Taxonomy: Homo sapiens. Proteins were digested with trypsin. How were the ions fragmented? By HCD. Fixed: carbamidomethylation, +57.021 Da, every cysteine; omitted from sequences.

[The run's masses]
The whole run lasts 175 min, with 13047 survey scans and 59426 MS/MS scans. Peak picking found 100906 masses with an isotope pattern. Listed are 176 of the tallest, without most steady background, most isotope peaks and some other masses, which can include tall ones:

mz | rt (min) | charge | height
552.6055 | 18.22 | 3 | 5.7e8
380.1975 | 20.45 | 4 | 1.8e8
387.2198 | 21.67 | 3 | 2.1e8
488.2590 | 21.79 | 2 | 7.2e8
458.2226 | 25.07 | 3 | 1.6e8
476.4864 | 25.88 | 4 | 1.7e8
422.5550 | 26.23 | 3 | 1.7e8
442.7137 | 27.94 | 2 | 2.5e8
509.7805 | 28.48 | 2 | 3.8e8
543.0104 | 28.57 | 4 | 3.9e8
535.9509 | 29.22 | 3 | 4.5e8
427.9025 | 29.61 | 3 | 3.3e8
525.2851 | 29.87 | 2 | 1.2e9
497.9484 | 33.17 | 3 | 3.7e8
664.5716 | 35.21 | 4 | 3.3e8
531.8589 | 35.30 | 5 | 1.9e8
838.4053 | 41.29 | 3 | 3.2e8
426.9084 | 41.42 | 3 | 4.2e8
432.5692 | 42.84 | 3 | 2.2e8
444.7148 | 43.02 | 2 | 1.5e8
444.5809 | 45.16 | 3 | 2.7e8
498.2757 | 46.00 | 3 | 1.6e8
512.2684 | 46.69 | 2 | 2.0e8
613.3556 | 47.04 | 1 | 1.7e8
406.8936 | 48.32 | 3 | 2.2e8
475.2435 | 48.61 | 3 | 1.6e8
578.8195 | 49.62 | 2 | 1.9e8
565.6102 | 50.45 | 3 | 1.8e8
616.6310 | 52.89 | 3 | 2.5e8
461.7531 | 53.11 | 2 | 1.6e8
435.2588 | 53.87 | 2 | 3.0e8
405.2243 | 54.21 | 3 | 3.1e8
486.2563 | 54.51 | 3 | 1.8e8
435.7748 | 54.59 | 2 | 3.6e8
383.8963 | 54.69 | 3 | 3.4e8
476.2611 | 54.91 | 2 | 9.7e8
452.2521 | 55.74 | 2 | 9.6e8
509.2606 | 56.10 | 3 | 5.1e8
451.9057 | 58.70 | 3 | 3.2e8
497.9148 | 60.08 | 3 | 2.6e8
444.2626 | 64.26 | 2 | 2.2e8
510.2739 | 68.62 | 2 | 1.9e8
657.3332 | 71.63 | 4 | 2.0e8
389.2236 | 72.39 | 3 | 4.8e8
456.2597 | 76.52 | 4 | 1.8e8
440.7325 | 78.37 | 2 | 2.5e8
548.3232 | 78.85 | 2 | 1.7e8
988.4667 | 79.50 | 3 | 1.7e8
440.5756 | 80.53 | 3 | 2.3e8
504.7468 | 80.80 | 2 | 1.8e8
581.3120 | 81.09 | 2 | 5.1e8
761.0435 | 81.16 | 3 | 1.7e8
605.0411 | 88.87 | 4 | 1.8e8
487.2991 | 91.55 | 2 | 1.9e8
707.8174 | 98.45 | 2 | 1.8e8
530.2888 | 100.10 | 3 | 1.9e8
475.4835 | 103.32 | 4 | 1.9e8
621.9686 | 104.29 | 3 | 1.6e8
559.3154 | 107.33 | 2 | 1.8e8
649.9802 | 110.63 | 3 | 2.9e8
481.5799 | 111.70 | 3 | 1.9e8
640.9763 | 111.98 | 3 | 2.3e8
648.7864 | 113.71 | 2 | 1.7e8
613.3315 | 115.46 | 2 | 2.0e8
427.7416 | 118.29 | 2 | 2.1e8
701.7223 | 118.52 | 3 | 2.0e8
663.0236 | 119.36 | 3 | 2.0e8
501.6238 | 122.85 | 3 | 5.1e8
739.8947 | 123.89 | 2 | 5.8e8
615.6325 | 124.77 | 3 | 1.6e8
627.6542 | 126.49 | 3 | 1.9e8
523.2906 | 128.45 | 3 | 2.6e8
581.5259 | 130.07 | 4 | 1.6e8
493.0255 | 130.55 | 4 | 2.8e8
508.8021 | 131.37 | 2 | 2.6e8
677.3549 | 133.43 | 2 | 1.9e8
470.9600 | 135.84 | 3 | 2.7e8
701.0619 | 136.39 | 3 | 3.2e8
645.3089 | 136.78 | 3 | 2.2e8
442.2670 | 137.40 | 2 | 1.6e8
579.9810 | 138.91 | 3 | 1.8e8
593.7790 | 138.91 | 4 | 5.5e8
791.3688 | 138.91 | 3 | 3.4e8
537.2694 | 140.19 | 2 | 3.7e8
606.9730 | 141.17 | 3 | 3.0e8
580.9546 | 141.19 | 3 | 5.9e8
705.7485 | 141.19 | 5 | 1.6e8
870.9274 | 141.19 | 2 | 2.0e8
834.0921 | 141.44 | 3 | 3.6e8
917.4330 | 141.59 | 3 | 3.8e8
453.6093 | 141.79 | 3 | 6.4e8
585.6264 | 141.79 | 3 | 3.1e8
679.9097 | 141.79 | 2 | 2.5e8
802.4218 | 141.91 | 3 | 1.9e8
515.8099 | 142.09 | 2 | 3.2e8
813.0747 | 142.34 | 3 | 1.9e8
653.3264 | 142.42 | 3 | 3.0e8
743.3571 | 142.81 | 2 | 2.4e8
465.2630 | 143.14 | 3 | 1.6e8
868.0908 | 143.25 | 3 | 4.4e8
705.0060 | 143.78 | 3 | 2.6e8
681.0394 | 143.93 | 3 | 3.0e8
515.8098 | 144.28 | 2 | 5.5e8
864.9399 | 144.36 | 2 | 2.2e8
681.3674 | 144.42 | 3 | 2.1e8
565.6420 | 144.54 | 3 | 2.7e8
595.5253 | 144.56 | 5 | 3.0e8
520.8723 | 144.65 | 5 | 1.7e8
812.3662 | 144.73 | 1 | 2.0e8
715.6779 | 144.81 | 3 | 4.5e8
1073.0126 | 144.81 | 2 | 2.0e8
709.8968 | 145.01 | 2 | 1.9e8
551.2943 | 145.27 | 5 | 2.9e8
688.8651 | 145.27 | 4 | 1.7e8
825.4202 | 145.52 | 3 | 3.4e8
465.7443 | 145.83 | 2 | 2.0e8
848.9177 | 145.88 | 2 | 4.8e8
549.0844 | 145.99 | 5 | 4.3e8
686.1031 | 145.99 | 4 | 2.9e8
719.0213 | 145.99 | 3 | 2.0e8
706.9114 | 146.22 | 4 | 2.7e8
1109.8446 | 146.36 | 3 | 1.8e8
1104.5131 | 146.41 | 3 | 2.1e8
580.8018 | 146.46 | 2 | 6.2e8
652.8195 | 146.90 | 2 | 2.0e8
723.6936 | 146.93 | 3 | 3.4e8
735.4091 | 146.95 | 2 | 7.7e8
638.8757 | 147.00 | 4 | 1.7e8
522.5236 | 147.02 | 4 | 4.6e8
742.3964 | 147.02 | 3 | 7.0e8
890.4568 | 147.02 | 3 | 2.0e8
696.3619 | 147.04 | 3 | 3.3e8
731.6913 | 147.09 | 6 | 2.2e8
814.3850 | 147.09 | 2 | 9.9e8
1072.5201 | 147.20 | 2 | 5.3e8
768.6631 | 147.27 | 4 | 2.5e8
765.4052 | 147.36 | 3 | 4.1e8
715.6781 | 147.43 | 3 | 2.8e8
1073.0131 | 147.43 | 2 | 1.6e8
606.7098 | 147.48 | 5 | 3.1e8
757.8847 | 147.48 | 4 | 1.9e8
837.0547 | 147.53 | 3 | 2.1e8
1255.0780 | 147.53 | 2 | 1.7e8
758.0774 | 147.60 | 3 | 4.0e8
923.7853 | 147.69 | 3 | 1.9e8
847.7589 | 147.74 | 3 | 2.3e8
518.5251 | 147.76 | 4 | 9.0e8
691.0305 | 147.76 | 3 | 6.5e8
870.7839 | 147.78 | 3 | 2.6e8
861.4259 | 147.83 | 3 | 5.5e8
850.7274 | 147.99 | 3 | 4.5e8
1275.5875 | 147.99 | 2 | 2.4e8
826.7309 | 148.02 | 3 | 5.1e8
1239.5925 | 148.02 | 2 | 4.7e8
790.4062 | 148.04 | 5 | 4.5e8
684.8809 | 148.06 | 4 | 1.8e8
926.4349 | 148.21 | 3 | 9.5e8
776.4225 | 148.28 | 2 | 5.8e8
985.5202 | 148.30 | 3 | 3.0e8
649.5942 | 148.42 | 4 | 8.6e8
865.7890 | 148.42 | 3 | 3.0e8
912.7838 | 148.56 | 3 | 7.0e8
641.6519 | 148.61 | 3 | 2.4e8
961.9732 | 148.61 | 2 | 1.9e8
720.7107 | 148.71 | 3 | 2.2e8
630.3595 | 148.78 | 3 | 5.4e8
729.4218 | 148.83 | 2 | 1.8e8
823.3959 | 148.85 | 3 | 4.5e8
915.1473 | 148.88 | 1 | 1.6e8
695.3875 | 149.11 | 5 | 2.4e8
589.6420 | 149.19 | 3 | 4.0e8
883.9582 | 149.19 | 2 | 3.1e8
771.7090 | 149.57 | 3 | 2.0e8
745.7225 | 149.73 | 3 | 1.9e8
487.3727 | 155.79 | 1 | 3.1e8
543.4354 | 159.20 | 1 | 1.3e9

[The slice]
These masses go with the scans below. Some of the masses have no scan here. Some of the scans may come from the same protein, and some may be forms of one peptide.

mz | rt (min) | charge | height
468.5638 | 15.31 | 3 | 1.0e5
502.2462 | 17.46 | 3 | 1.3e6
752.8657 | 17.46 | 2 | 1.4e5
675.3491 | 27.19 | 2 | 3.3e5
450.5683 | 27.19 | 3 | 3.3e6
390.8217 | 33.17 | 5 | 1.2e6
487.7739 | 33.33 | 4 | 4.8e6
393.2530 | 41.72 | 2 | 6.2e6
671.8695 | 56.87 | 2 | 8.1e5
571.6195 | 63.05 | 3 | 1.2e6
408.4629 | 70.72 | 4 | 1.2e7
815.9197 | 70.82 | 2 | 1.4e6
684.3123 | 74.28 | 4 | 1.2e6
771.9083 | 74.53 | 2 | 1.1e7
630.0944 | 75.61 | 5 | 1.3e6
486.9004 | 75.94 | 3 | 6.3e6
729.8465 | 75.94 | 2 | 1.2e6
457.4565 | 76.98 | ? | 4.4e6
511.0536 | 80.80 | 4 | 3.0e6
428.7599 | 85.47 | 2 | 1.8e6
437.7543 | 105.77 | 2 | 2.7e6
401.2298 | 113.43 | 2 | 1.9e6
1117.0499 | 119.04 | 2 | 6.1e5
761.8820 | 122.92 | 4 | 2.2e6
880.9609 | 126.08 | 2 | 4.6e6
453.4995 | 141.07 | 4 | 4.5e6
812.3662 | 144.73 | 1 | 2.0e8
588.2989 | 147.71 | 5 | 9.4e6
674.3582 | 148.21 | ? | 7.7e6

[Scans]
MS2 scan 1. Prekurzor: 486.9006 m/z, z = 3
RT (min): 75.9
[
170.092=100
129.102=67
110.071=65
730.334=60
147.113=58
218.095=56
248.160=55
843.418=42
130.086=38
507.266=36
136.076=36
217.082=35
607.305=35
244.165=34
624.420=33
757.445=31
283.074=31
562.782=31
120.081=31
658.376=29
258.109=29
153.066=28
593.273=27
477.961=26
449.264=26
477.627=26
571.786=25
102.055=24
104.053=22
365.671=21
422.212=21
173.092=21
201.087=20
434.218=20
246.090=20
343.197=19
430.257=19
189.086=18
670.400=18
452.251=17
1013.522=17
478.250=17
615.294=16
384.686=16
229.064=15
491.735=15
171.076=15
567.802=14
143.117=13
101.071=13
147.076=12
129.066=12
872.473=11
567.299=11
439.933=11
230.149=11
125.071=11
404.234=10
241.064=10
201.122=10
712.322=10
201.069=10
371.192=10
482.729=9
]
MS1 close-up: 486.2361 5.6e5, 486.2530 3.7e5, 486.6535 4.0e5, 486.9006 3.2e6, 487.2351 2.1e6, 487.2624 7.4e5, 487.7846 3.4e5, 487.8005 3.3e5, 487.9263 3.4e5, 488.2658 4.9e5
Candidate sequences:
* NMAEGIIHDTETK (confident)
From: Stress-70 protein, mitochondrial (HSPA9, P38646)
Fragment ions:
129.102	y(1)-H2O
110.071	H immonium
730.334	y(6)
147.113	y(1)
218.095	a(2)
248.160	y(2)
843.418	y(7)
130.086	y(1)-NH3
507.266	y(9)++
217.082	int. DT
607.305	y(11)++
562.782	y(10)-H2O++
258.109	int. AEG
593.273	y(5)
571.786	y(10)++
102.055	E immonium
104.053	M immonium
365.671	y(6)++
422.212	y(7)++
173.092	int. AE-CO
201.087	int. AE
246.090	b(2)
189.086	int. DT-CO
1013.522	y(9)
478.250	y(4)
229.064	b(2)-NH3
230.149	y(2)-H2O
371.192	int. AEGI

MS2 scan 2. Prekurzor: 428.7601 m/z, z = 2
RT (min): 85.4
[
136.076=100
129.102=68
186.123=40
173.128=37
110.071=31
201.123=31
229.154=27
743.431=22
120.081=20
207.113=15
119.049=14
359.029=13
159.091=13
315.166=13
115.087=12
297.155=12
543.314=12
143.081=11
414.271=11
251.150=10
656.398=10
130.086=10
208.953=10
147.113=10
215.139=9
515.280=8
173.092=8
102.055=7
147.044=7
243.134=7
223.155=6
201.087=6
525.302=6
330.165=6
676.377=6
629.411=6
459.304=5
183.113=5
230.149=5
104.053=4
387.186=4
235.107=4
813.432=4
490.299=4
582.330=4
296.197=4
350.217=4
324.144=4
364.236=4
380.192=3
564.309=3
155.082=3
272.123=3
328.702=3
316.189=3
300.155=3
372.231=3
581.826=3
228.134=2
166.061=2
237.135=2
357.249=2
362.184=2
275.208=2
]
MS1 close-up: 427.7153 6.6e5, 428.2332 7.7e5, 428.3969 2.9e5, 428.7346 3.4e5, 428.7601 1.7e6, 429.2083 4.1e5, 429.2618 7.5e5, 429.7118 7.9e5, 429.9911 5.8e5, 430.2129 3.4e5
Candidate sequences:
* ISELGLPK (confident)
From: Collagenase 3 (MMP13, P45452)
Fragment ions:
129.102	y(1)-H2O
173.128	a(2)
201.123	b(2)
743.431	y(7)
414.271	y(4)
656.398	y(6)
130.086	y(1)-NH3
147.113	y(1)
102.055	E immonium
330.165	b(3)
183.113	b(2)-H2O
387.186	int. SELG
328.702	y(6)++
300.155	int. ELG
357.249	y(3)

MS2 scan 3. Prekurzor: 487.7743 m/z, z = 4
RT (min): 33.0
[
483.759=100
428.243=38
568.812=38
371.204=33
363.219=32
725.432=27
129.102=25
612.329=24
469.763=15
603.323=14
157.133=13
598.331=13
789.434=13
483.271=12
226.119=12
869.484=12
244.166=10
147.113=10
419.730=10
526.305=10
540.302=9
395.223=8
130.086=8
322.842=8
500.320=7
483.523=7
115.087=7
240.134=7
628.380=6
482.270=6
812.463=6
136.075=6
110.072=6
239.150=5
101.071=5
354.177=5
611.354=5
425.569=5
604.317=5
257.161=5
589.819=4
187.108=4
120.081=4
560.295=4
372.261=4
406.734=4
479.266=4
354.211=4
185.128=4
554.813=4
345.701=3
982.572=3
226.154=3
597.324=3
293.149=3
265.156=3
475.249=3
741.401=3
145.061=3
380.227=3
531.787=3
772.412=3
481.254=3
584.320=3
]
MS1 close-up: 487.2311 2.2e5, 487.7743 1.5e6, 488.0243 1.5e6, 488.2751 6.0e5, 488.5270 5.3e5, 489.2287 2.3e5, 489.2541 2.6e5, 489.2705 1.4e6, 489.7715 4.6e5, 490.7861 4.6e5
Candidate sequences:
* RRGELEPQLGSPQQKPK (confident)
From: von Willebrand factor A domain-containing protein 8 (VWA8, A3KMH1)
Fragment ions:
483.759	b(8)++
568.812	b(10)++
371.204	b(6)++
363.219	y(6)++
725.432	y(6)
129.102	y(1)-H2O
612.329	b(11)++
603.323	b(11)-H2O++
483.271	p-H2O++++
226.119	int. PQ
869.484	y(8)
244.166	y(2)
147.113	y(1)
419.730	b(7)++
540.302	b(9)++
130.086	y(1)-NH3
322.842	b(8)+++
500.320	y(4)
483.523	p-H2O++++ isotope
628.380	y(5)
482.270	int. PQQK
812.463	y(7)
101.071	Q immonium
354.177	int. PQQ
611.354	y(5)-NH3
257.161	int. QK
560.295	b(10)-NH3++
372.261	y(3)
406.734	y(7)++
354.211	int. QKP
982.572	y(9)
226.154	y(2)-H2O
475.249	b(8)-NH3++
741.401	b(6)
145.061	int. GS
531.787	b(9)-NH3++

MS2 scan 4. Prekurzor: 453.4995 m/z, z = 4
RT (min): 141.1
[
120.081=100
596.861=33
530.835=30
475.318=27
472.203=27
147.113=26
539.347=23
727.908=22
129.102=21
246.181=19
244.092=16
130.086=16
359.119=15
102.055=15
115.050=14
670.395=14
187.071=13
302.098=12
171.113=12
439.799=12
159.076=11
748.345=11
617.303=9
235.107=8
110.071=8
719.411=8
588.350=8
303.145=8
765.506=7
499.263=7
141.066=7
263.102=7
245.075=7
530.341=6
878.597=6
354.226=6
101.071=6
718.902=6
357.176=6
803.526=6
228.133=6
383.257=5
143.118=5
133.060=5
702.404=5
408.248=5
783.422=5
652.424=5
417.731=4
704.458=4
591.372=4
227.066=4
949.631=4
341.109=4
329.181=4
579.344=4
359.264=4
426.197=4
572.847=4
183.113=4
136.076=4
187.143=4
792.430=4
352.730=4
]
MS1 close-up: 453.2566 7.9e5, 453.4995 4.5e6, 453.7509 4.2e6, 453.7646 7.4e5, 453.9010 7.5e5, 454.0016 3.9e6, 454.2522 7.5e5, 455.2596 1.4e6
Candidate sequences:
* LGGEDFDQALLRHIVK (confident)
From: Stress-70 protein, mitochondrial (HSPA9, P38646)
Fragment ions:
120.081	F immonium
596.861	y(10)++
530.835	y(9)-NH3++
475.318	y(8)++
472.203	b(5)
147.113	y(1)
539.347	y(9)++
727.908	y(12)++
129.102	y(1)-H2O
246.181	y(2)
244.092	int. DQ
130.086	y(1)-NH3
359.119	int. GGED
102.055	E immonium
115.050	int. GG
670.395	y(11)++
187.071	int. GE
302.098	int. GED
171.113	b(2)
439.799	y(7)++
159.076	int. GE-CO
235.107	int. DF-CO
110.071	H immonium
588.350	y(10)-NH3++
765.506	y(6)
263.102	int. DF
245.075	int. ED
878.597	y(7)
101.071	Q immonium
718.902	y(12)-H2O++
357.176	b(4)
228.133	b(3)
383.257	y(6)++
143.118	a(2)
652.424	y(5)
227.066	int. ED-H2O
949.631	y(8)
329.181	a(4)
359.264	y(3)
792.430	y(13)++

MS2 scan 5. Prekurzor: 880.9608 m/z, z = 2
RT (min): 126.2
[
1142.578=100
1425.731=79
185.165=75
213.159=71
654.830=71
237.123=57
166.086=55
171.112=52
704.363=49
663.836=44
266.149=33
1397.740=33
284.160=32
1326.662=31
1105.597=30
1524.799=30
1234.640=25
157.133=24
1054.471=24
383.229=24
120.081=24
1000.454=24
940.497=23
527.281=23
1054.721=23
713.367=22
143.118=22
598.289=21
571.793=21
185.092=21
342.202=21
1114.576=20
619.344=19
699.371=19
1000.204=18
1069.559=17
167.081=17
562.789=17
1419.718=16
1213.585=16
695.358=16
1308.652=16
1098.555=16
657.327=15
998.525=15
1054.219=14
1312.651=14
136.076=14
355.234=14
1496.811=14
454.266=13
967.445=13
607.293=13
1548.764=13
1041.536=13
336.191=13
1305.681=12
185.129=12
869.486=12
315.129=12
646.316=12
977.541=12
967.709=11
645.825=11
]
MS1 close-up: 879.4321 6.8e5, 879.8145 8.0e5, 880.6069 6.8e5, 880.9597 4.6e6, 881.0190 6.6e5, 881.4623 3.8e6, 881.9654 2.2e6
Candidate sequences:
* VLENAEGARTTPSVVAF (confident)
From: Stress-70 protein, mitochondrial (HSPA9, P38646)
Fragment ions:
1142.578	b(11)
1425.731	b(14)
185.165	a(2)
213.159	b(2)
654.830	b(13)-H2O++
237.123	y(2)
166.086	y(1)
171.112	int. VA
704.363	b(14)-H2O++
663.836	b(13)++
266.149	int. PSV-H2O
1397.740	a(14)
284.160	int. PSV
1326.662	b(13)
1105.597	y(11)
1524.799	b(15)
1234.640	y(12)
383.229	int. PSVV
120.081	F immonium
527.281	b(5)
713.367	b(14)++
143.118	int. VA-CO
571.793	b(11)++
185.092	int. PS
342.202	b(3)
619.344	y(6)
167.081	int. PS-H2O
562.789	b(11)-H2O++
1419.718	y(14)
1308.652	b(13)-H2O
1496.811	a(15)
454.266	int. PSVVA
1548.764	y(15)
1041.536	b(10)
336.191	y(3)
1305.681	y(13)
315.129	int. ENA
977.541	y(9)

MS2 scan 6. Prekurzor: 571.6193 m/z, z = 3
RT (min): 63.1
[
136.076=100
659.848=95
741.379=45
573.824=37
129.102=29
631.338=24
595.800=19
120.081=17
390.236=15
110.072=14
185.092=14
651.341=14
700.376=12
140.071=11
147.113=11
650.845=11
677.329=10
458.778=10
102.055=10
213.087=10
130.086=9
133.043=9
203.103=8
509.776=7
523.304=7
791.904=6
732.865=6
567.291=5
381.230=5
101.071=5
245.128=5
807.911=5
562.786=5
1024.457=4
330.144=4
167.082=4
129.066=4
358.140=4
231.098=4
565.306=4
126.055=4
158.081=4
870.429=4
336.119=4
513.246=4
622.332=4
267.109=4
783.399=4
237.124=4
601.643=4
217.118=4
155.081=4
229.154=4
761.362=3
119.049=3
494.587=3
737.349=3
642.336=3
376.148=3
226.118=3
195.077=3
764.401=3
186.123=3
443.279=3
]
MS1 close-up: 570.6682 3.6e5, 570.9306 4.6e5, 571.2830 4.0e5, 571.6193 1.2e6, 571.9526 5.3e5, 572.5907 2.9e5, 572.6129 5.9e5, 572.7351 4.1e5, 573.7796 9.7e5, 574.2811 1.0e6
Candidate sequences:
* ETYGDTEAICRRLK picked at isotope +1 (confident)
From: Plasma membrane calcium-transporting ATPase 2 (ATP2B2, Q01814)
Fragment ions:
136.076	Y immonium
659.848	y(11)++
741.379	y(12)++
573.824	y(9)++
129.102	y(1)-H2O
631.338	y(10)++
651.341	y(11)-NH3++
147.113	y(1)
650.845	y(11)-H2O++
458.778	y(7)++
102.055	a(1)
213.087	b(2)-H2O
130.086	y(1)-NH3
133.043	C(cam) immonium
203.103	a(2)
523.304	y(8)++
791.904	y(13)++
732.865	y(12)-NH3++
231.098	b(2)
565.306	y(9)-NH3++
336.119	int. YGD
622.332	y(10)-H2O++
494.587	y(12)+++
376.148	b(3)-H2O

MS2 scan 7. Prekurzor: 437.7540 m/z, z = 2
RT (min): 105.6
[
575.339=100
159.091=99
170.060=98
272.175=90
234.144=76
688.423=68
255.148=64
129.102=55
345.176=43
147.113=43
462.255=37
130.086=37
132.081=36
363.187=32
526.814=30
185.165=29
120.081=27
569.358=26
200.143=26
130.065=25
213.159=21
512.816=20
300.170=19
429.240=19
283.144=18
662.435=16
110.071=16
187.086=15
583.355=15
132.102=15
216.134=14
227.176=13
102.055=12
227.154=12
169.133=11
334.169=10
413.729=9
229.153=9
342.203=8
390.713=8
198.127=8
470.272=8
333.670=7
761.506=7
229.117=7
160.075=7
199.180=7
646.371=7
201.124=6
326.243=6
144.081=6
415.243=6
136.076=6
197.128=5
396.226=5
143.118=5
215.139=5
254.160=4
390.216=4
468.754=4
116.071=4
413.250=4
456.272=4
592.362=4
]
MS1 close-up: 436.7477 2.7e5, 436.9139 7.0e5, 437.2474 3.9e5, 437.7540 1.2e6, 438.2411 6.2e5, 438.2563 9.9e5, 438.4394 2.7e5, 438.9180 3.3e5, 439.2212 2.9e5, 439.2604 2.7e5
Candidate sequences:
* WLLVESK (confident)
From: von Willebrand factor A domain-containing protein 8 (VWA8, A3KMH1)
Fragment ions:
575.339	y(5)
159.091	W immonium
272.175	a(2)
234.144	y(2)
688.423	y(6)
129.102	y(1)-H2O
345.176	y(3)-H2O
147.113	y(1)
462.255	y(4)
130.086	y(1)-NH3
363.187	y(3)
185.165	int. LV-CO
213.159	int. LV
300.170	b(2)
429.240	p-NH3++
216.134	y(2)-H2O
227.176	int. LL
102.055	E immonium
342.203	int. LVE
229.117	int. VE
199.180	int. LL-CO
201.124	int. VE-CO
326.243	int. LLV
413.250	b(3)

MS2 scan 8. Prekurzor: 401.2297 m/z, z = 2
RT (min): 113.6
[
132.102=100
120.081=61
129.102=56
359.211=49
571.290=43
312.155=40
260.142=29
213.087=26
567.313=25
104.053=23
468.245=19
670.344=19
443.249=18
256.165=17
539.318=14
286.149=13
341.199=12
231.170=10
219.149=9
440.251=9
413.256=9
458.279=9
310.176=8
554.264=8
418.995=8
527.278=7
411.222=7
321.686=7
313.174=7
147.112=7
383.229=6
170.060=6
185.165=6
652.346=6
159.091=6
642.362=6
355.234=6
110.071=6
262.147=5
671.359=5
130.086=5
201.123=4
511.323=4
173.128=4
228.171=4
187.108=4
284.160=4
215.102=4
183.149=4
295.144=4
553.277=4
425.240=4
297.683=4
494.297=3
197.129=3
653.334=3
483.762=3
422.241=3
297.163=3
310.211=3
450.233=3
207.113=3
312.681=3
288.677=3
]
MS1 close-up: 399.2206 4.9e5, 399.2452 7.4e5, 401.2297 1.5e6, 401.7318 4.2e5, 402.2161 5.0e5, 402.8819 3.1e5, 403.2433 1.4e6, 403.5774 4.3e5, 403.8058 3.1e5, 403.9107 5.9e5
Candidate sequences:
* MKVPDVL (leaning)
From: von Willebrand factor A domain-containing protein 8 (VWA8, A3KMH1), if the peptide is right
Fragment ions:
132.102	y(1)
359.211	b(3)
571.290	b(5)
312.155	int. VPD
260.142	b(2)
104.053	M immonium
443.249	y(4)
286.149	b(5)++
341.199	b(3)-H2O
231.170	y(2)
440.251	int. KVPD
554.264	b(5)-NH3
411.222	int. VPDV
652.346	b(6)-H2O
553.277	b(5)-H2O
425.240	y(4)-H2O
653.334	b(6)-NH3

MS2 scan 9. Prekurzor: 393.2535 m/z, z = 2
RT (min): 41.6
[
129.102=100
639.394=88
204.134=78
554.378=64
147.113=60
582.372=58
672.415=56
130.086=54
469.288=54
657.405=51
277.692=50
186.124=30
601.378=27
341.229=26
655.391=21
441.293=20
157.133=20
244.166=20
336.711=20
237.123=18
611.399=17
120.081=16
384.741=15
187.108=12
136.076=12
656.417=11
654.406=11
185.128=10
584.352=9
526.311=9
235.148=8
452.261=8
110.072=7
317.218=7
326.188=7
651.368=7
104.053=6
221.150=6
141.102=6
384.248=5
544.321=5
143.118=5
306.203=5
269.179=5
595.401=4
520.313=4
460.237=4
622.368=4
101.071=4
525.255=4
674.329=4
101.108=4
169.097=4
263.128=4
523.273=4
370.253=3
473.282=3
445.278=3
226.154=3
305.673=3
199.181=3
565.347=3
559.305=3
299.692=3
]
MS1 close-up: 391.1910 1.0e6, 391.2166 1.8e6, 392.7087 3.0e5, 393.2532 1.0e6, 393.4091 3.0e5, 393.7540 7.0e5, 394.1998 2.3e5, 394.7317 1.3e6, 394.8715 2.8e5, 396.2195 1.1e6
Candidate sequences:
* LAGRALGK (confident)
From: Vesicular glutamate transporter 1 (SLC17A7, Q9P2U7)
Fragment ions:
129.102	y(1)-H2O
639.394	b(7)
204.134	y(2)
554.378	a(6)
147.113	y(1)
582.372	b(6)
672.415	y(7)
130.086	y(1)-NH3
469.288	b(5)
186.124	y(2)-H2O
601.378	y(6)
341.229	int. RAL
655.391	y(7)-NH3
441.293	a(5)
157.133	a(2)
336.711	y(7)++
611.399	a(7)
384.741	p-NH3++
187.108	y(2)-NH3
185.128	b(2)
584.352	y(6)-NH3
235.148	b(5)++
452.261	b(5)-NH3
317.218	y(3)
384.248	p-H2O++
622.368	b(7)-NH3
101.108	K immonium
565.347	b(6)-NH3

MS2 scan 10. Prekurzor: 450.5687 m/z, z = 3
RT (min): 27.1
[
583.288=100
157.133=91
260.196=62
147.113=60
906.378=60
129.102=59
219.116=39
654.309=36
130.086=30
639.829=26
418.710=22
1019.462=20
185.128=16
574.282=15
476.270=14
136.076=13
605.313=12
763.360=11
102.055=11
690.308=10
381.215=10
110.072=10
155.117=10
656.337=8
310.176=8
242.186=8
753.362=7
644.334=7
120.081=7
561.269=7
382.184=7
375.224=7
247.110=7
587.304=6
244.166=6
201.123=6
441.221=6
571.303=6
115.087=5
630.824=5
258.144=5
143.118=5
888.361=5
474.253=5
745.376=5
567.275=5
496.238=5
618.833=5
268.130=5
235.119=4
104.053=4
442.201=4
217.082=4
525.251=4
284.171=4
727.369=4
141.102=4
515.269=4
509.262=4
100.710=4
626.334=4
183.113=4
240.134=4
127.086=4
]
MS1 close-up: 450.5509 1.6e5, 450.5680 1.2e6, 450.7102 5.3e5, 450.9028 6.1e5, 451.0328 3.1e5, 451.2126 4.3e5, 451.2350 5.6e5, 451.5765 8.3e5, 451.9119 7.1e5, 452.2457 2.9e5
Candidate sequences:
* ALSRDTTETDLK (confident)
From: von Willebrand factor A domain-containing protein 8 (VWA8, A3KMH1)
Fragment ions:
583.288	y(10)++
157.133	a(2)
260.196	y(2)
147.113	y(1)
129.102	y(1)-H2O
130.086	y(1)-NH3
639.829	y(11)++
185.128	b(2)
574.282	y(10)-H2O++
476.270	y(4)
605.313	y(5)
102.055	E immonium
242.186	y(2)-H2O
644.334	b(6)
375.224	y(3)
587.304	y(5)-H2O
244.166	a(3)
201.123	int. LS
630.824	y(11)-H2O++
745.376	b(7)
217.082	int. DT
727.369	b(7)-H2O
183.113	int. LS-H2O

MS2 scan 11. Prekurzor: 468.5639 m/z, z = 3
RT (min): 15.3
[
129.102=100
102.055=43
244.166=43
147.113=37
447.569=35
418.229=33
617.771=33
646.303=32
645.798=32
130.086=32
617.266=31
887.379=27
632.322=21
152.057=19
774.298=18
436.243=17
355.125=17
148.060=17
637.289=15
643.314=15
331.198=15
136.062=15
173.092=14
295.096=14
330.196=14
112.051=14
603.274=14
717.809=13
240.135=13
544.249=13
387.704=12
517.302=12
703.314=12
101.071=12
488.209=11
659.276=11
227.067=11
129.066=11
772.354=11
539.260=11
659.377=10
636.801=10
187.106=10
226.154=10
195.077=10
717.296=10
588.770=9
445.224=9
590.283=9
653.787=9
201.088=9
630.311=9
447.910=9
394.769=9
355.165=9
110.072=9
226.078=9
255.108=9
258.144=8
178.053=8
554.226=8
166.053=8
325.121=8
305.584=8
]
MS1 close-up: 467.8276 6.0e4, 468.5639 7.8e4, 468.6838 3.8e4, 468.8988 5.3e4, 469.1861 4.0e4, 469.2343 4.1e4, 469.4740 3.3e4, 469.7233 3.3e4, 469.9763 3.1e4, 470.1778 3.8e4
Candidate sequences:
* INRDSGEDVSSPK (confident)
From: von Willebrand factor A domain-containing protein 8 (VWA8, A3KMH1)
Fragment ions:
129.102	y(1)-H2O
102.055	E immonium
244.166	y(2)
147.113	y(1)
418.229	y(4)
646.303	y(12)++ isotope
645.798	y(12)++
130.086	y(1)-NH3
887.379	b(8)
632.322	y(6)
637.289	y(12)-NH3++
643.314	b(6)
331.198	y(3)
517.302	y(5)
772.354	b(7)
636.801	y(12)-H2O++
226.154	y(2)-H2O
588.770	y(11)++

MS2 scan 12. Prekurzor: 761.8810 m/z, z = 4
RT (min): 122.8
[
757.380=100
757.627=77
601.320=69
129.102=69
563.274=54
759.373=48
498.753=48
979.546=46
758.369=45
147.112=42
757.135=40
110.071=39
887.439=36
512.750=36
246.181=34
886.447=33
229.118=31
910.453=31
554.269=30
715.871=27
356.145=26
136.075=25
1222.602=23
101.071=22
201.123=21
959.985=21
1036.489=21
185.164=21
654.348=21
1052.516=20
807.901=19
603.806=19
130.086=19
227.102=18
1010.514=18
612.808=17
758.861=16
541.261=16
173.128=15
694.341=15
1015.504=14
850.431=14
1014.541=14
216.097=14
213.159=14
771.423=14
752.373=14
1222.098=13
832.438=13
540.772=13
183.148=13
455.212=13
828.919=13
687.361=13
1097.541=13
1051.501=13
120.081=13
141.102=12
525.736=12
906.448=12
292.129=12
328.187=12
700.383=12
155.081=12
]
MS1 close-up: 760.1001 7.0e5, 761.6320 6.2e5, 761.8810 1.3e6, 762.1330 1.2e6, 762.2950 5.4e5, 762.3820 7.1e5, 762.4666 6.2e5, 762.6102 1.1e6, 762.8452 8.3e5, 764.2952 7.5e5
Candidate sequences:
* GGPYRLDAGHTVYQVSQAEKDAVPEEVK picked at isotope +1 (confident)
From: von Willebrand factor A domain-containing protein 8 (VWA8, A3KMH1)
Fragment ions:
757.380	p-NH3++++
757.627	p-NH3++++ isotope
601.320	y(5)
129.102	y(1)-H2O
563.274	b(11)++
759.373	b(7)
758.369	b(14)++
147.112	y(1)
757.135	p-H2O++++
110.071	H immonium
887.439	b(9)
512.750	b(10)++
246.181	y(2)
886.447	y(8)
229.118	int. LD
910.453	y(16)++
554.269	b(11)-H2O++
356.145	int. PEE
136.075	Y immonium
1222.602	b(23)++ isotope
101.071	Q immonium
201.123	int. TV
959.985	y(17)++
807.901	b(15)++
603.806	b(12)-H2O++
130.086	y(1)-NH3
227.102	int. PE
1010.514	y(18)++
612.808	b(12)++
173.128	int. TV-CO
694.341	b(13)++
1014.541	y(9)
216.097	int. SQ
771.423	y(7)
1222.098	b(23)++
455.212	int. VPEE
828.919	y(15)++
906.448	b(17)-H2O++
292.129	int. YQ
700.383	y(6)
155.081	int. GP

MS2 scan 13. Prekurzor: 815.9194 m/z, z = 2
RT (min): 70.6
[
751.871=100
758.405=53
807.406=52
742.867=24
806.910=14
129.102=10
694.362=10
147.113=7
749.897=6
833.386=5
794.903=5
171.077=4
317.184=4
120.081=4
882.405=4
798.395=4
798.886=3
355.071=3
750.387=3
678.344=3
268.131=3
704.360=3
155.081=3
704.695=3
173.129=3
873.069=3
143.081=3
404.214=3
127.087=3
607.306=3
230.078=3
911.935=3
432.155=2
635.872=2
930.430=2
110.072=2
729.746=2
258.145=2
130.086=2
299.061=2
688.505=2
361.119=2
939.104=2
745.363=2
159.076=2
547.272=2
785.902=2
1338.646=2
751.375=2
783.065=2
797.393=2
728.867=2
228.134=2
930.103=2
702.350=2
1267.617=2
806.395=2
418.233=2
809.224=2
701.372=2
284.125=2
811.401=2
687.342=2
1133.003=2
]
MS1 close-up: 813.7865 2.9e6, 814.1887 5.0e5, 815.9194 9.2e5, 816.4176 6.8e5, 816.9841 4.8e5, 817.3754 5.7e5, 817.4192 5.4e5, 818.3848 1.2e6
Candidate sequences:
* DNMALQRVREAAEK (confident)
From: Stress-70 protein, mitochondrial (HSPA9, P38646)
Fragment ions:
758.405	y(13)++
807.406	p-NH3++
742.867	b(13)++
806.910	p-H2O++
129.102	y(1)-H2O
147.113	y(1)
749.897	y(13)-NH3++
678.344	b(12)++
143.081	int. AA
607.306	b(10)++
230.078	b(2)
432.155	b(4)
635.872	y(11)++
258.145	y(2)-H2O
130.086	y(1)-NH3
361.119	b(3)
547.272	y(5)
1338.646	b(12)-NH3
1267.617	b(11)-NH3
418.233	y(4)
701.372	y(12)++
811.401	b(7)-H2O

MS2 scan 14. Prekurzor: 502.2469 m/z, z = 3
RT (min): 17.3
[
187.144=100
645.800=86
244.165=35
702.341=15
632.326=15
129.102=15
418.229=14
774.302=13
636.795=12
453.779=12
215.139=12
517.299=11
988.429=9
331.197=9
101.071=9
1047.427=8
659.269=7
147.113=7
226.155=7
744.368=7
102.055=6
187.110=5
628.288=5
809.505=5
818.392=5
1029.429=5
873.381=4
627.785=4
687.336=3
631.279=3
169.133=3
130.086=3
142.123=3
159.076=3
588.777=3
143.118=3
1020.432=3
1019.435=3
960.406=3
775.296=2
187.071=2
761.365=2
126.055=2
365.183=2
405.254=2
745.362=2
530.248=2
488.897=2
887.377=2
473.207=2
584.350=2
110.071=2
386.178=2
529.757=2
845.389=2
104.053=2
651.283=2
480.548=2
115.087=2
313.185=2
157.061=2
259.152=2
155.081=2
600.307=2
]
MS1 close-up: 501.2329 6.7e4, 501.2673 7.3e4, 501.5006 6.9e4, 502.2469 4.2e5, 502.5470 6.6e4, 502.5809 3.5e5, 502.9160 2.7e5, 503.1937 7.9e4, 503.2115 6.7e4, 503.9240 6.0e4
Compared with scan 11, this peptide measures about 101.05 Da heavier. Recurring here: scan 11's y(1), y(2), y(3), y(4), y(5), y(6), y(11)++ and y(12)++. Moved by the same mass: that scan's b(6) to 744.368 (b(7) here), b(8) to 988.429 (b(9) here).
Candidate sequences:
* TINRDSGEDVSSPK (confident)
From: von Willebrand factor A domain-containing protein 8 (VWA8, A3KMH1)
Fragment ions:
187.144	a(2)
645.800	y(12)++
244.165	y(2)
702.341	y(13)++
632.326	y(6)
129.102	y(1)-H2O
418.229	y(4)
636.795	y(12)-H2O++
215.139	b(2)
517.299	y(5)
988.429	b(9)
331.197	y(3)
147.113	y(1)
226.155	y(2)-H2O
744.368	b(7)
102.055	E immonium
187.110	int. VS
818.392	y(8)
687.336	b(6)
631.279	b(12)++
130.086	y(1)-NH3
159.076	int. GE-CO
588.777	y(11)++
1020.432	y(10)
187.071	int. GE
761.365	y(7)
473.207	int. NRDS
386.178	int. NRD
313.185	y(3)-H2O
259.152	y(5)++
600.307	b(5)

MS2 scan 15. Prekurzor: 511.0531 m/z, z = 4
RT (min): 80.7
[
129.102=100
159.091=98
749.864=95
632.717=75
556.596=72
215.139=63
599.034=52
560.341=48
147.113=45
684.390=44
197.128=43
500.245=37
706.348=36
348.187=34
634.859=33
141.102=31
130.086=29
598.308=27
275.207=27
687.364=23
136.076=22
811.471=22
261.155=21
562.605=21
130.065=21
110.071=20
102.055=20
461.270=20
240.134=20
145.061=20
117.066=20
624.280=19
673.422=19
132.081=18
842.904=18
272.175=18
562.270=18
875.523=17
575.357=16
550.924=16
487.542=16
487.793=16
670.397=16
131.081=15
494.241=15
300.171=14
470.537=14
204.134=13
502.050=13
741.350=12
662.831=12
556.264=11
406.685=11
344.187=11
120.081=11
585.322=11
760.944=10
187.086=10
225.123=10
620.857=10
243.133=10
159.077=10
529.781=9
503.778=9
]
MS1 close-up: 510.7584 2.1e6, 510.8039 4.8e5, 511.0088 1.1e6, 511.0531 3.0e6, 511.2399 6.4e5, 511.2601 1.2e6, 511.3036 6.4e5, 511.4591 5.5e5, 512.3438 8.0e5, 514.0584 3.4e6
Candidate sequences: unknown

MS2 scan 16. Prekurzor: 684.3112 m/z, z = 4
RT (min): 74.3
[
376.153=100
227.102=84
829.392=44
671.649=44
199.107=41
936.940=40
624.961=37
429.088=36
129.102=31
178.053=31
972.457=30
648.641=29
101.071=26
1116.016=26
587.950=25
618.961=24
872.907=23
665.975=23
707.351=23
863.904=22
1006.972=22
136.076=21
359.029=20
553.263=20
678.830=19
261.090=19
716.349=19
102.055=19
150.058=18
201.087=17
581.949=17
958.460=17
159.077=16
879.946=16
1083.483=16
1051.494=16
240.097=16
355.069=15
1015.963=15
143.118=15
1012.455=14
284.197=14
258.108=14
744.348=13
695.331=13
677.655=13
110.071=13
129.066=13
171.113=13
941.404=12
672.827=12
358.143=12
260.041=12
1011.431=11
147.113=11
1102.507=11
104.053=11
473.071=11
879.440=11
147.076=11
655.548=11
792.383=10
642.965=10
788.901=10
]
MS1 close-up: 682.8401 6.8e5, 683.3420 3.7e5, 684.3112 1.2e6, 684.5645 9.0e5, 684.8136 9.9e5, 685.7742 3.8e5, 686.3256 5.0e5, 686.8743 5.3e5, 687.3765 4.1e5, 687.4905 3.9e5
Candidate sequences:
* QRTNFHQRFESPESQASAEQPEM (confident)
From: Vacuolar protein sorting-associated protein 26A (VPS26A, O75436)
Fragment ions:
376.153	y(3)
227.102	int. PE
829.392	b(13)++
199.107	int. PE-CO
936.940	b(15)++
624.961	b(15)+++
972.457	b(16)++
648.641	b(16)+++
101.071	a(1)
1116.016	b(19)++
872.907	b(14)++
707.351	b(11)-H2O++
863.904	b(14)-H2O++
1006.972	b(17)-H2O++
553.263	b(13)+++
261.090	y(2)-H2O
716.349	b(11)++
102.055	E immonium
150.058	y(1)
201.087	int. AE
159.077	int. AS
1051.494	b(18)++
240.097	int. EQ-H2O
1015.963	b(17)++
258.108	int. EQ
744.348	b(19)+++
677.655	b(17)+++
110.071	H immonium
672.827	b(10)++
358.143	y(3)-H2O
104.053	M immonium

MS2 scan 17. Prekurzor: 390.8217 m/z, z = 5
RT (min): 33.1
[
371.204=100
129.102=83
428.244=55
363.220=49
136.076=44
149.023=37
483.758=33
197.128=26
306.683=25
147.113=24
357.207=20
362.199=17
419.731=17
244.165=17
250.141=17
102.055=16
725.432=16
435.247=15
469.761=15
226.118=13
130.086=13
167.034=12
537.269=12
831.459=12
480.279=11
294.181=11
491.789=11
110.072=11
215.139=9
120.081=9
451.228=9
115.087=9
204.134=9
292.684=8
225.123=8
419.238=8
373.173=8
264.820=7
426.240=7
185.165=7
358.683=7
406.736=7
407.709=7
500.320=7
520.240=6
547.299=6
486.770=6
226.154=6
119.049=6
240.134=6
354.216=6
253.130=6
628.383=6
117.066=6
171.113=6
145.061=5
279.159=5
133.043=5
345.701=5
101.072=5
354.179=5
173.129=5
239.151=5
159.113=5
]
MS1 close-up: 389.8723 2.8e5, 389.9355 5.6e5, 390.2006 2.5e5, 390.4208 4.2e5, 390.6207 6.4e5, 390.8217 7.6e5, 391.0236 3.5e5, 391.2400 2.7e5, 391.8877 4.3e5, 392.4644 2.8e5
Candidate sequences:
* RRGELEPQLGSPQQKPK picked at isotope +2 (confident)
From: von Willebrand factor A domain-containing protein 8 (VWA8, A3KMH1)
Fragment ions:
371.204	b(6)++
129.102	y(1)-H2O
363.220	y(6)++
483.758	b(8)++
306.683	b(5)++
147.113	y(1)
362.199	b(6)-H2O++
419.731	b(7)++
244.165	y(2)
250.141	b(4)++
102.055	E immonium
725.432	y(6)
435.247	y(8)++
130.086	y(1)-NH3
491.789	y(9)++
426.240	y(8)-H2O++
406.736	y(7)++
500.320	y(4)
547.299	y(10)-NH3++
226.154	y(2)-H2O
354.216	int. QKP
628.383	y(5)
101.072	Q immonium
354.179	int. PQQ

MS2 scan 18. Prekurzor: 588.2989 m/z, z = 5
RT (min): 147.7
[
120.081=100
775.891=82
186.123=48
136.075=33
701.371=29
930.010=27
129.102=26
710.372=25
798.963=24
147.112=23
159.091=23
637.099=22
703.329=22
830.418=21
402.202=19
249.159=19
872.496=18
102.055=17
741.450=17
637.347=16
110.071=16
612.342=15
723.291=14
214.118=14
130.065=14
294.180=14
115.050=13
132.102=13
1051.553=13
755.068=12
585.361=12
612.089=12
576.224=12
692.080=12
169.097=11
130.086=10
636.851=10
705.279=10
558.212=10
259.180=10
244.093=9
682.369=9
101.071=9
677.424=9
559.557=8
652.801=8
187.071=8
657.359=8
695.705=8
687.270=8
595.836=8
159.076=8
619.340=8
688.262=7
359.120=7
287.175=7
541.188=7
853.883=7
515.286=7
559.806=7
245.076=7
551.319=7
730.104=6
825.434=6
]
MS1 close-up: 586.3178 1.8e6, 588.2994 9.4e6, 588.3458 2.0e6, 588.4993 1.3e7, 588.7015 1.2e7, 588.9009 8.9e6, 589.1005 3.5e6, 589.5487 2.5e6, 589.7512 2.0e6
Candidate sequences:
* STNGDTFLGGEDFDQALLRHIVKEFK (confident)
From: Stress-70 protein, mitochondrial (HSPA9, P38646)
Fragment ions:
120.081	F immonium
701.371	y(18)+++
930.010	y(15)++
129.102	y(1)-H2O
798.963	y(13)++
147.112	y(1)
872.496	y(14)++
102.055	E immonium
741.450	y(12)++
110.071	H immonium
723.291	b(7)
294.180	y(2)
1051.553	y(18)++
585.361	y(9)++
576.224	b(6)
130.086	y(1)-NH3
705.279	b(7)-H2O
558.212	b(6)-H2O
244.093	int. GGE
682.369	y(17)+++
101.071	Q immonium
677.424	y(11)++
359.120	int. GGED
551.319	y(4)

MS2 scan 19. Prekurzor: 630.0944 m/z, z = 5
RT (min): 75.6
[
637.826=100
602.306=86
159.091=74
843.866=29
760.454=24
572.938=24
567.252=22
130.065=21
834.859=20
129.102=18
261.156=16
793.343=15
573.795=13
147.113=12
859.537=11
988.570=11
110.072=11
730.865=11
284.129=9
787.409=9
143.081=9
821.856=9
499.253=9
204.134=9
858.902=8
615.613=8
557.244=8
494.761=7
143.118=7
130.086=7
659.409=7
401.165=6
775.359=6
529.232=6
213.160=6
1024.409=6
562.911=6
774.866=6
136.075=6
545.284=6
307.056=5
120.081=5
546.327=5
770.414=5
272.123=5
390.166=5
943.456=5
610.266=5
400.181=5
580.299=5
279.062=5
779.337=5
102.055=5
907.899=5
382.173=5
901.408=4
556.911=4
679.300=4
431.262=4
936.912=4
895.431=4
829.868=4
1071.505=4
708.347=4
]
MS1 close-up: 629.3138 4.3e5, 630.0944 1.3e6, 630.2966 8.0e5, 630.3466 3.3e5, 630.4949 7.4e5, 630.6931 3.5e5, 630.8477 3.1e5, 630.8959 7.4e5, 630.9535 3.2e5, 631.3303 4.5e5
Candidate sequences:
* HGKEDPDNMPHVGGNTWAGGTGGRDTAGLGGK (fairly confident)
From: von Willebrand factor A domain-containing protein 8 (VWA8, A3KMH1)
Fragment ions:
637.826	y(15)++
602.306	y(14)++
159.091	W immonium
843.866	b(16)++
567.252	b(5)
834.859	b(16)-H2O++
129.102	y(1)-H2O
261.156	y(3)
793.343	b(15)++
573.795	y(13)++
147.113	y(1)
110.072	H immonium
730.865	y(16)++
284.129	b(5)++
204.134	y(2)
494.761	y(11)++
130.086	y(1)-NH3
529.232	b(15)+++
1024.409	b(9)
562.911	b(16)+++
545.284	y(12)++
390.166	b(7)++
779.337	b(7)
102.055	E immonium
679.300	b(12)++
431.262	y(5)
936.912	b(17)++
895.431	y(20)++
708.347	y(23)+++

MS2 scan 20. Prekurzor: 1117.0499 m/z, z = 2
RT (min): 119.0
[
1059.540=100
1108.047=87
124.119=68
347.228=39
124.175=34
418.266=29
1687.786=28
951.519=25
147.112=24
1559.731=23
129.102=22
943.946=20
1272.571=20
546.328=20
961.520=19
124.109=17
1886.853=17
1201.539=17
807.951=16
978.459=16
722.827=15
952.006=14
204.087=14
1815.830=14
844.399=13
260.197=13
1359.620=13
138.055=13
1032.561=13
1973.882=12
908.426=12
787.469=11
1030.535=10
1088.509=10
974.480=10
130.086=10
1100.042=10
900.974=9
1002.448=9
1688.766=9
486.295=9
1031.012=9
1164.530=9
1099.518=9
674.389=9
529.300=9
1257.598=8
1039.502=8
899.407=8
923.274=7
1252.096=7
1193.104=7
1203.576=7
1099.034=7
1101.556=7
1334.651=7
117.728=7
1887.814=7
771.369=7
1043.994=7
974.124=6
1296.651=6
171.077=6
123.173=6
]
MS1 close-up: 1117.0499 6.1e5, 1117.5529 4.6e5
Candidate sequences:
* DSETGENIRQAASSLQQASLK (confident)
From: Stress-70 protein, mitochondrial (HSPA9, P38646)
Fragment ions:
1059.540	y(20)++
1108.047	p-H2O++
347.228	y(3)
418.266	y(4)
1687.786	b(16)
951.519	y(18)++
147.112	y(1)
1559.731	b(15)
129.102	y(1)-H2O
943.946	b(18)++
1272.571	b(12)
546.328	y(5)
961.520	y(9)
1886.853	b(18)
1201.539	b(11)
807.951	y(15)++
978.459	b(19)-H2O++
1815.830	b(17)
844.399	b(16)++
260.197	y(2)
1359.620	b(13)
1032.561	y(10)
1973.882	b(19)
908.426	b(17)++
787.469	y(7)
130.086	y(1)-NH3
900.974	y(17)++
1002.448	b(9)
674.389	y(6)
529.300	y(5)-NH3
899.407	b(17)-H2O++
771.369	b(15)-H2O++
1043.994	b(20)++

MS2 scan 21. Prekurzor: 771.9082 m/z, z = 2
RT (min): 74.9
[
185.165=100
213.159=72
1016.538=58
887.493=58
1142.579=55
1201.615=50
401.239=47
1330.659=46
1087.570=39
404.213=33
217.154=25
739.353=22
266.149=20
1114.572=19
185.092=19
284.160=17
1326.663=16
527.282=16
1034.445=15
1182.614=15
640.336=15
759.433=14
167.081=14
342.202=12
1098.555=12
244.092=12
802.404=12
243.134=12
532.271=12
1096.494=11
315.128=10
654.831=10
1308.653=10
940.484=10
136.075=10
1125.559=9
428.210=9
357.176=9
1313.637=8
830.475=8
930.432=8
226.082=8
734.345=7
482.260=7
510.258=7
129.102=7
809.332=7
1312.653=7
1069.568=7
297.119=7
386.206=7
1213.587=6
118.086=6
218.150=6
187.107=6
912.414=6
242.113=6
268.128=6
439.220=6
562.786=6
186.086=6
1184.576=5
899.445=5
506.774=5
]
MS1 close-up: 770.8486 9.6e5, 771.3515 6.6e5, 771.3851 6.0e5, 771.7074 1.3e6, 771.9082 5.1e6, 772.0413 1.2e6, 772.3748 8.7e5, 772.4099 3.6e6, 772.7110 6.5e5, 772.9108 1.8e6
Against scan 5, this peptide measures about 218.11 Da lighter. The peaks in common include scan 5's b(2), b(3), b(5), b(11) and b(13). Shifted by that mass: that scan's y(3) to 118.086 (y(1) here), y(6) to 401.239 (y(4) here), y(9) to 759.433 (y(7) here), y(11) to 887.493 (y(9) here), y(12) to 1016.538 (y(10) here).
Candidate sequences:
* VLENAEGARTTPSVV (confident)
From: Stress-70 protein, mitochondrial (HSPA9, P38646)
Fragment ions:
185.165	a(2)
213.159	b(2)
1016.538	y(10)
887.493	y(9)
1142.579	b(11)
1201.615	y(12)
401.239	y(4)
1330.659	y(13)
1087.570	y(11)
217.154	y(2)
266.149	int. PSV-H2O
185.092	int. PS
284.160	int. PSV
1326.663	b(13)
527.282	b(5)
759.433	y(7)
167.081	int. PS-H2O
342.202	b(3)
244.092	int. EN
243.134	int. LE
315.128	int. ENA
654.831	b(13)-H2O++
1308.653	b(13)-H2O
940.484	b(9)
1125.559	b(11)-NH3
357.176	int. LEN
1313.637	y(13)-NH3
830.475	y(8)
226.082	int. EN-H2O
510.258	b(5)-NH3
1312.653	y(13)-H2O
1069.568	y(11)-H2O
297.119	int. ENA-H2O
118.086	y(1)
187.107	int. SV
439.220	b(4)-NH3
562.786	b(11)-H2O++
186.086	int. NA

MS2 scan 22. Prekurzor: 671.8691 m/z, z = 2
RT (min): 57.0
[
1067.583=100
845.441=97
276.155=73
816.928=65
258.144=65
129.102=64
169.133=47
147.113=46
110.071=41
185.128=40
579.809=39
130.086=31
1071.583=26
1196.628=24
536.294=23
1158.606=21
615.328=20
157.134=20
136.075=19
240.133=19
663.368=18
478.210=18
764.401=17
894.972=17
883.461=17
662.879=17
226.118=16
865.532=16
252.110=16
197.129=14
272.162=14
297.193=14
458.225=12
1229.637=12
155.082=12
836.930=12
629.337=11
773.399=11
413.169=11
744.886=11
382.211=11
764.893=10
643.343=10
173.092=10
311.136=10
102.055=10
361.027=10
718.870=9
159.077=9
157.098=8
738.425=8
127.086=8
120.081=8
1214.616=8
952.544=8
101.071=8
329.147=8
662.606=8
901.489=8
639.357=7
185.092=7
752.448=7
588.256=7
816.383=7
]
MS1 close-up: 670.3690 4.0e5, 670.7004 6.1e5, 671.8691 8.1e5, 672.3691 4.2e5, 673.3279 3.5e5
Candidate sequences:
* IASPNRILSDEK (confident)
From: von Willebrand factor A domain-containing protein 8 (VWA8, A3KMH1)
Fragment ions:
1067.583	b(10)
276.155	y(2)
258.144	y(2)-H2O
129.102	y(1)-H2O
147.113	y(1)
185.128	b(2)
579.809	y(10)++
130.086	y(1)-NH3
1071.583	y(9)
1196.628	b(11)
536.294	y(9)++
1158.606	y(10)
615.328	y(11)++
157.134	a(2)
478.210	y(4)
865.532	b(8)
272.162	b(3)
1229.637	y(11)
102.055	E immonium
159.077	int. AS
157.098	int. SP-CO
639.357	b(6)
185.092	int. SP
752.448	b(7)

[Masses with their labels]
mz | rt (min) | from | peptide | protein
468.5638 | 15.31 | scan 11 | INRDSGEDVSSPK | VWA8
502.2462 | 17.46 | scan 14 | TINRDSGEDVSSPK | VWA8
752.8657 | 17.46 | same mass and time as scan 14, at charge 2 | TINRDSGEDVSSPK | VWA8
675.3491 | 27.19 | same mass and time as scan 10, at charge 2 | ALSRDTTETDLK | VWA8
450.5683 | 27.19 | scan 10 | ALSRDTTETDLK | VWA8
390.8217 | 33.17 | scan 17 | RRGELEPQLGSPQQKPK picked at isotope +2 | VWA8
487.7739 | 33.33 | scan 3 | RRGELEPQLGSPQQKPK | VWA8
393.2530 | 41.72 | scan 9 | LAGRALGK | SLC17A7
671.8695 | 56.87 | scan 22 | IASPNRILSDEK | VWA8
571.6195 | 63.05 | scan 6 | ETYGDTEAICRRLK picked at isotope +1 | ATP2B2
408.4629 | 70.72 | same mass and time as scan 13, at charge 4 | DNMALQRVREAAEK | HSPA9
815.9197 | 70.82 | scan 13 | DNMALQRVREAAEK | HSPA9
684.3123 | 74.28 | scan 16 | QRTNFHQRFESPESQASAEQPEM | VPS26A
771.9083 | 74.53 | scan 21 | VLENAEGARTTPSVV | HSPA9
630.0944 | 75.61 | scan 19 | HGKEDPDNMPHVGGNTWAGGTGGRDTAGLGGK | VWA8
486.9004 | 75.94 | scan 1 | NMAEGIIHDTETK | HSPA9
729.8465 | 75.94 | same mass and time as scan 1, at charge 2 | NMAEGIIHDTETK | HSPA9
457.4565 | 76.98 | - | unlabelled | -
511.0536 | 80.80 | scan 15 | unlabelled | -
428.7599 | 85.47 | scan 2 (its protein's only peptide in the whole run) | ISELGLPK | MMP13 (rests on one peptide)
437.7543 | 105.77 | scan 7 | WLLVESK | VWA8
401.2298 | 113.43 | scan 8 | MKVPDVL (uncertain) | VWA8, if the peptide is right
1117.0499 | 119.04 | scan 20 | DSETGENIRQAASSLQQASLK | HSPA9
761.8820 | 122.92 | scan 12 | GGPYRLDAGHTVYQVSQAEKDAVPEEVK picked at isotope +1 | VWA8
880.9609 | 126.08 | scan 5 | VLENAEGARTTPSVVAF | HSPA9
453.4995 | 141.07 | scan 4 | LGGEDFDQALLRHIVK | HSPA9
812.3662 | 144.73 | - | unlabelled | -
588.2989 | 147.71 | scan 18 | STNGDTFLGGEDFDQALLRHIVKEFK | HSPA9
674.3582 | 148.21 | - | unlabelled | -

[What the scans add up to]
- Scans 1, 4, 5, 13, 18, 20 and 21: 7 peptides of Stress-70 protein, mitochondrial (HSPA9, P38646). These scans cover residues 77-93, 266-291, 301-314, 583-595 and 626-646 of its 679 residues.
- Scans 3, 7, 10, 11, 12, 14, 17, 19 and 22: 8 peptides of von Willebrand factor A domain-containing protein 8 (VWA8, A3KMH1). These scans cover residues 135-146, 1280-1286, 1353-1364, 1539-1612 and 1697-1713 of its 1905 residues. Scan 8 may belong here too.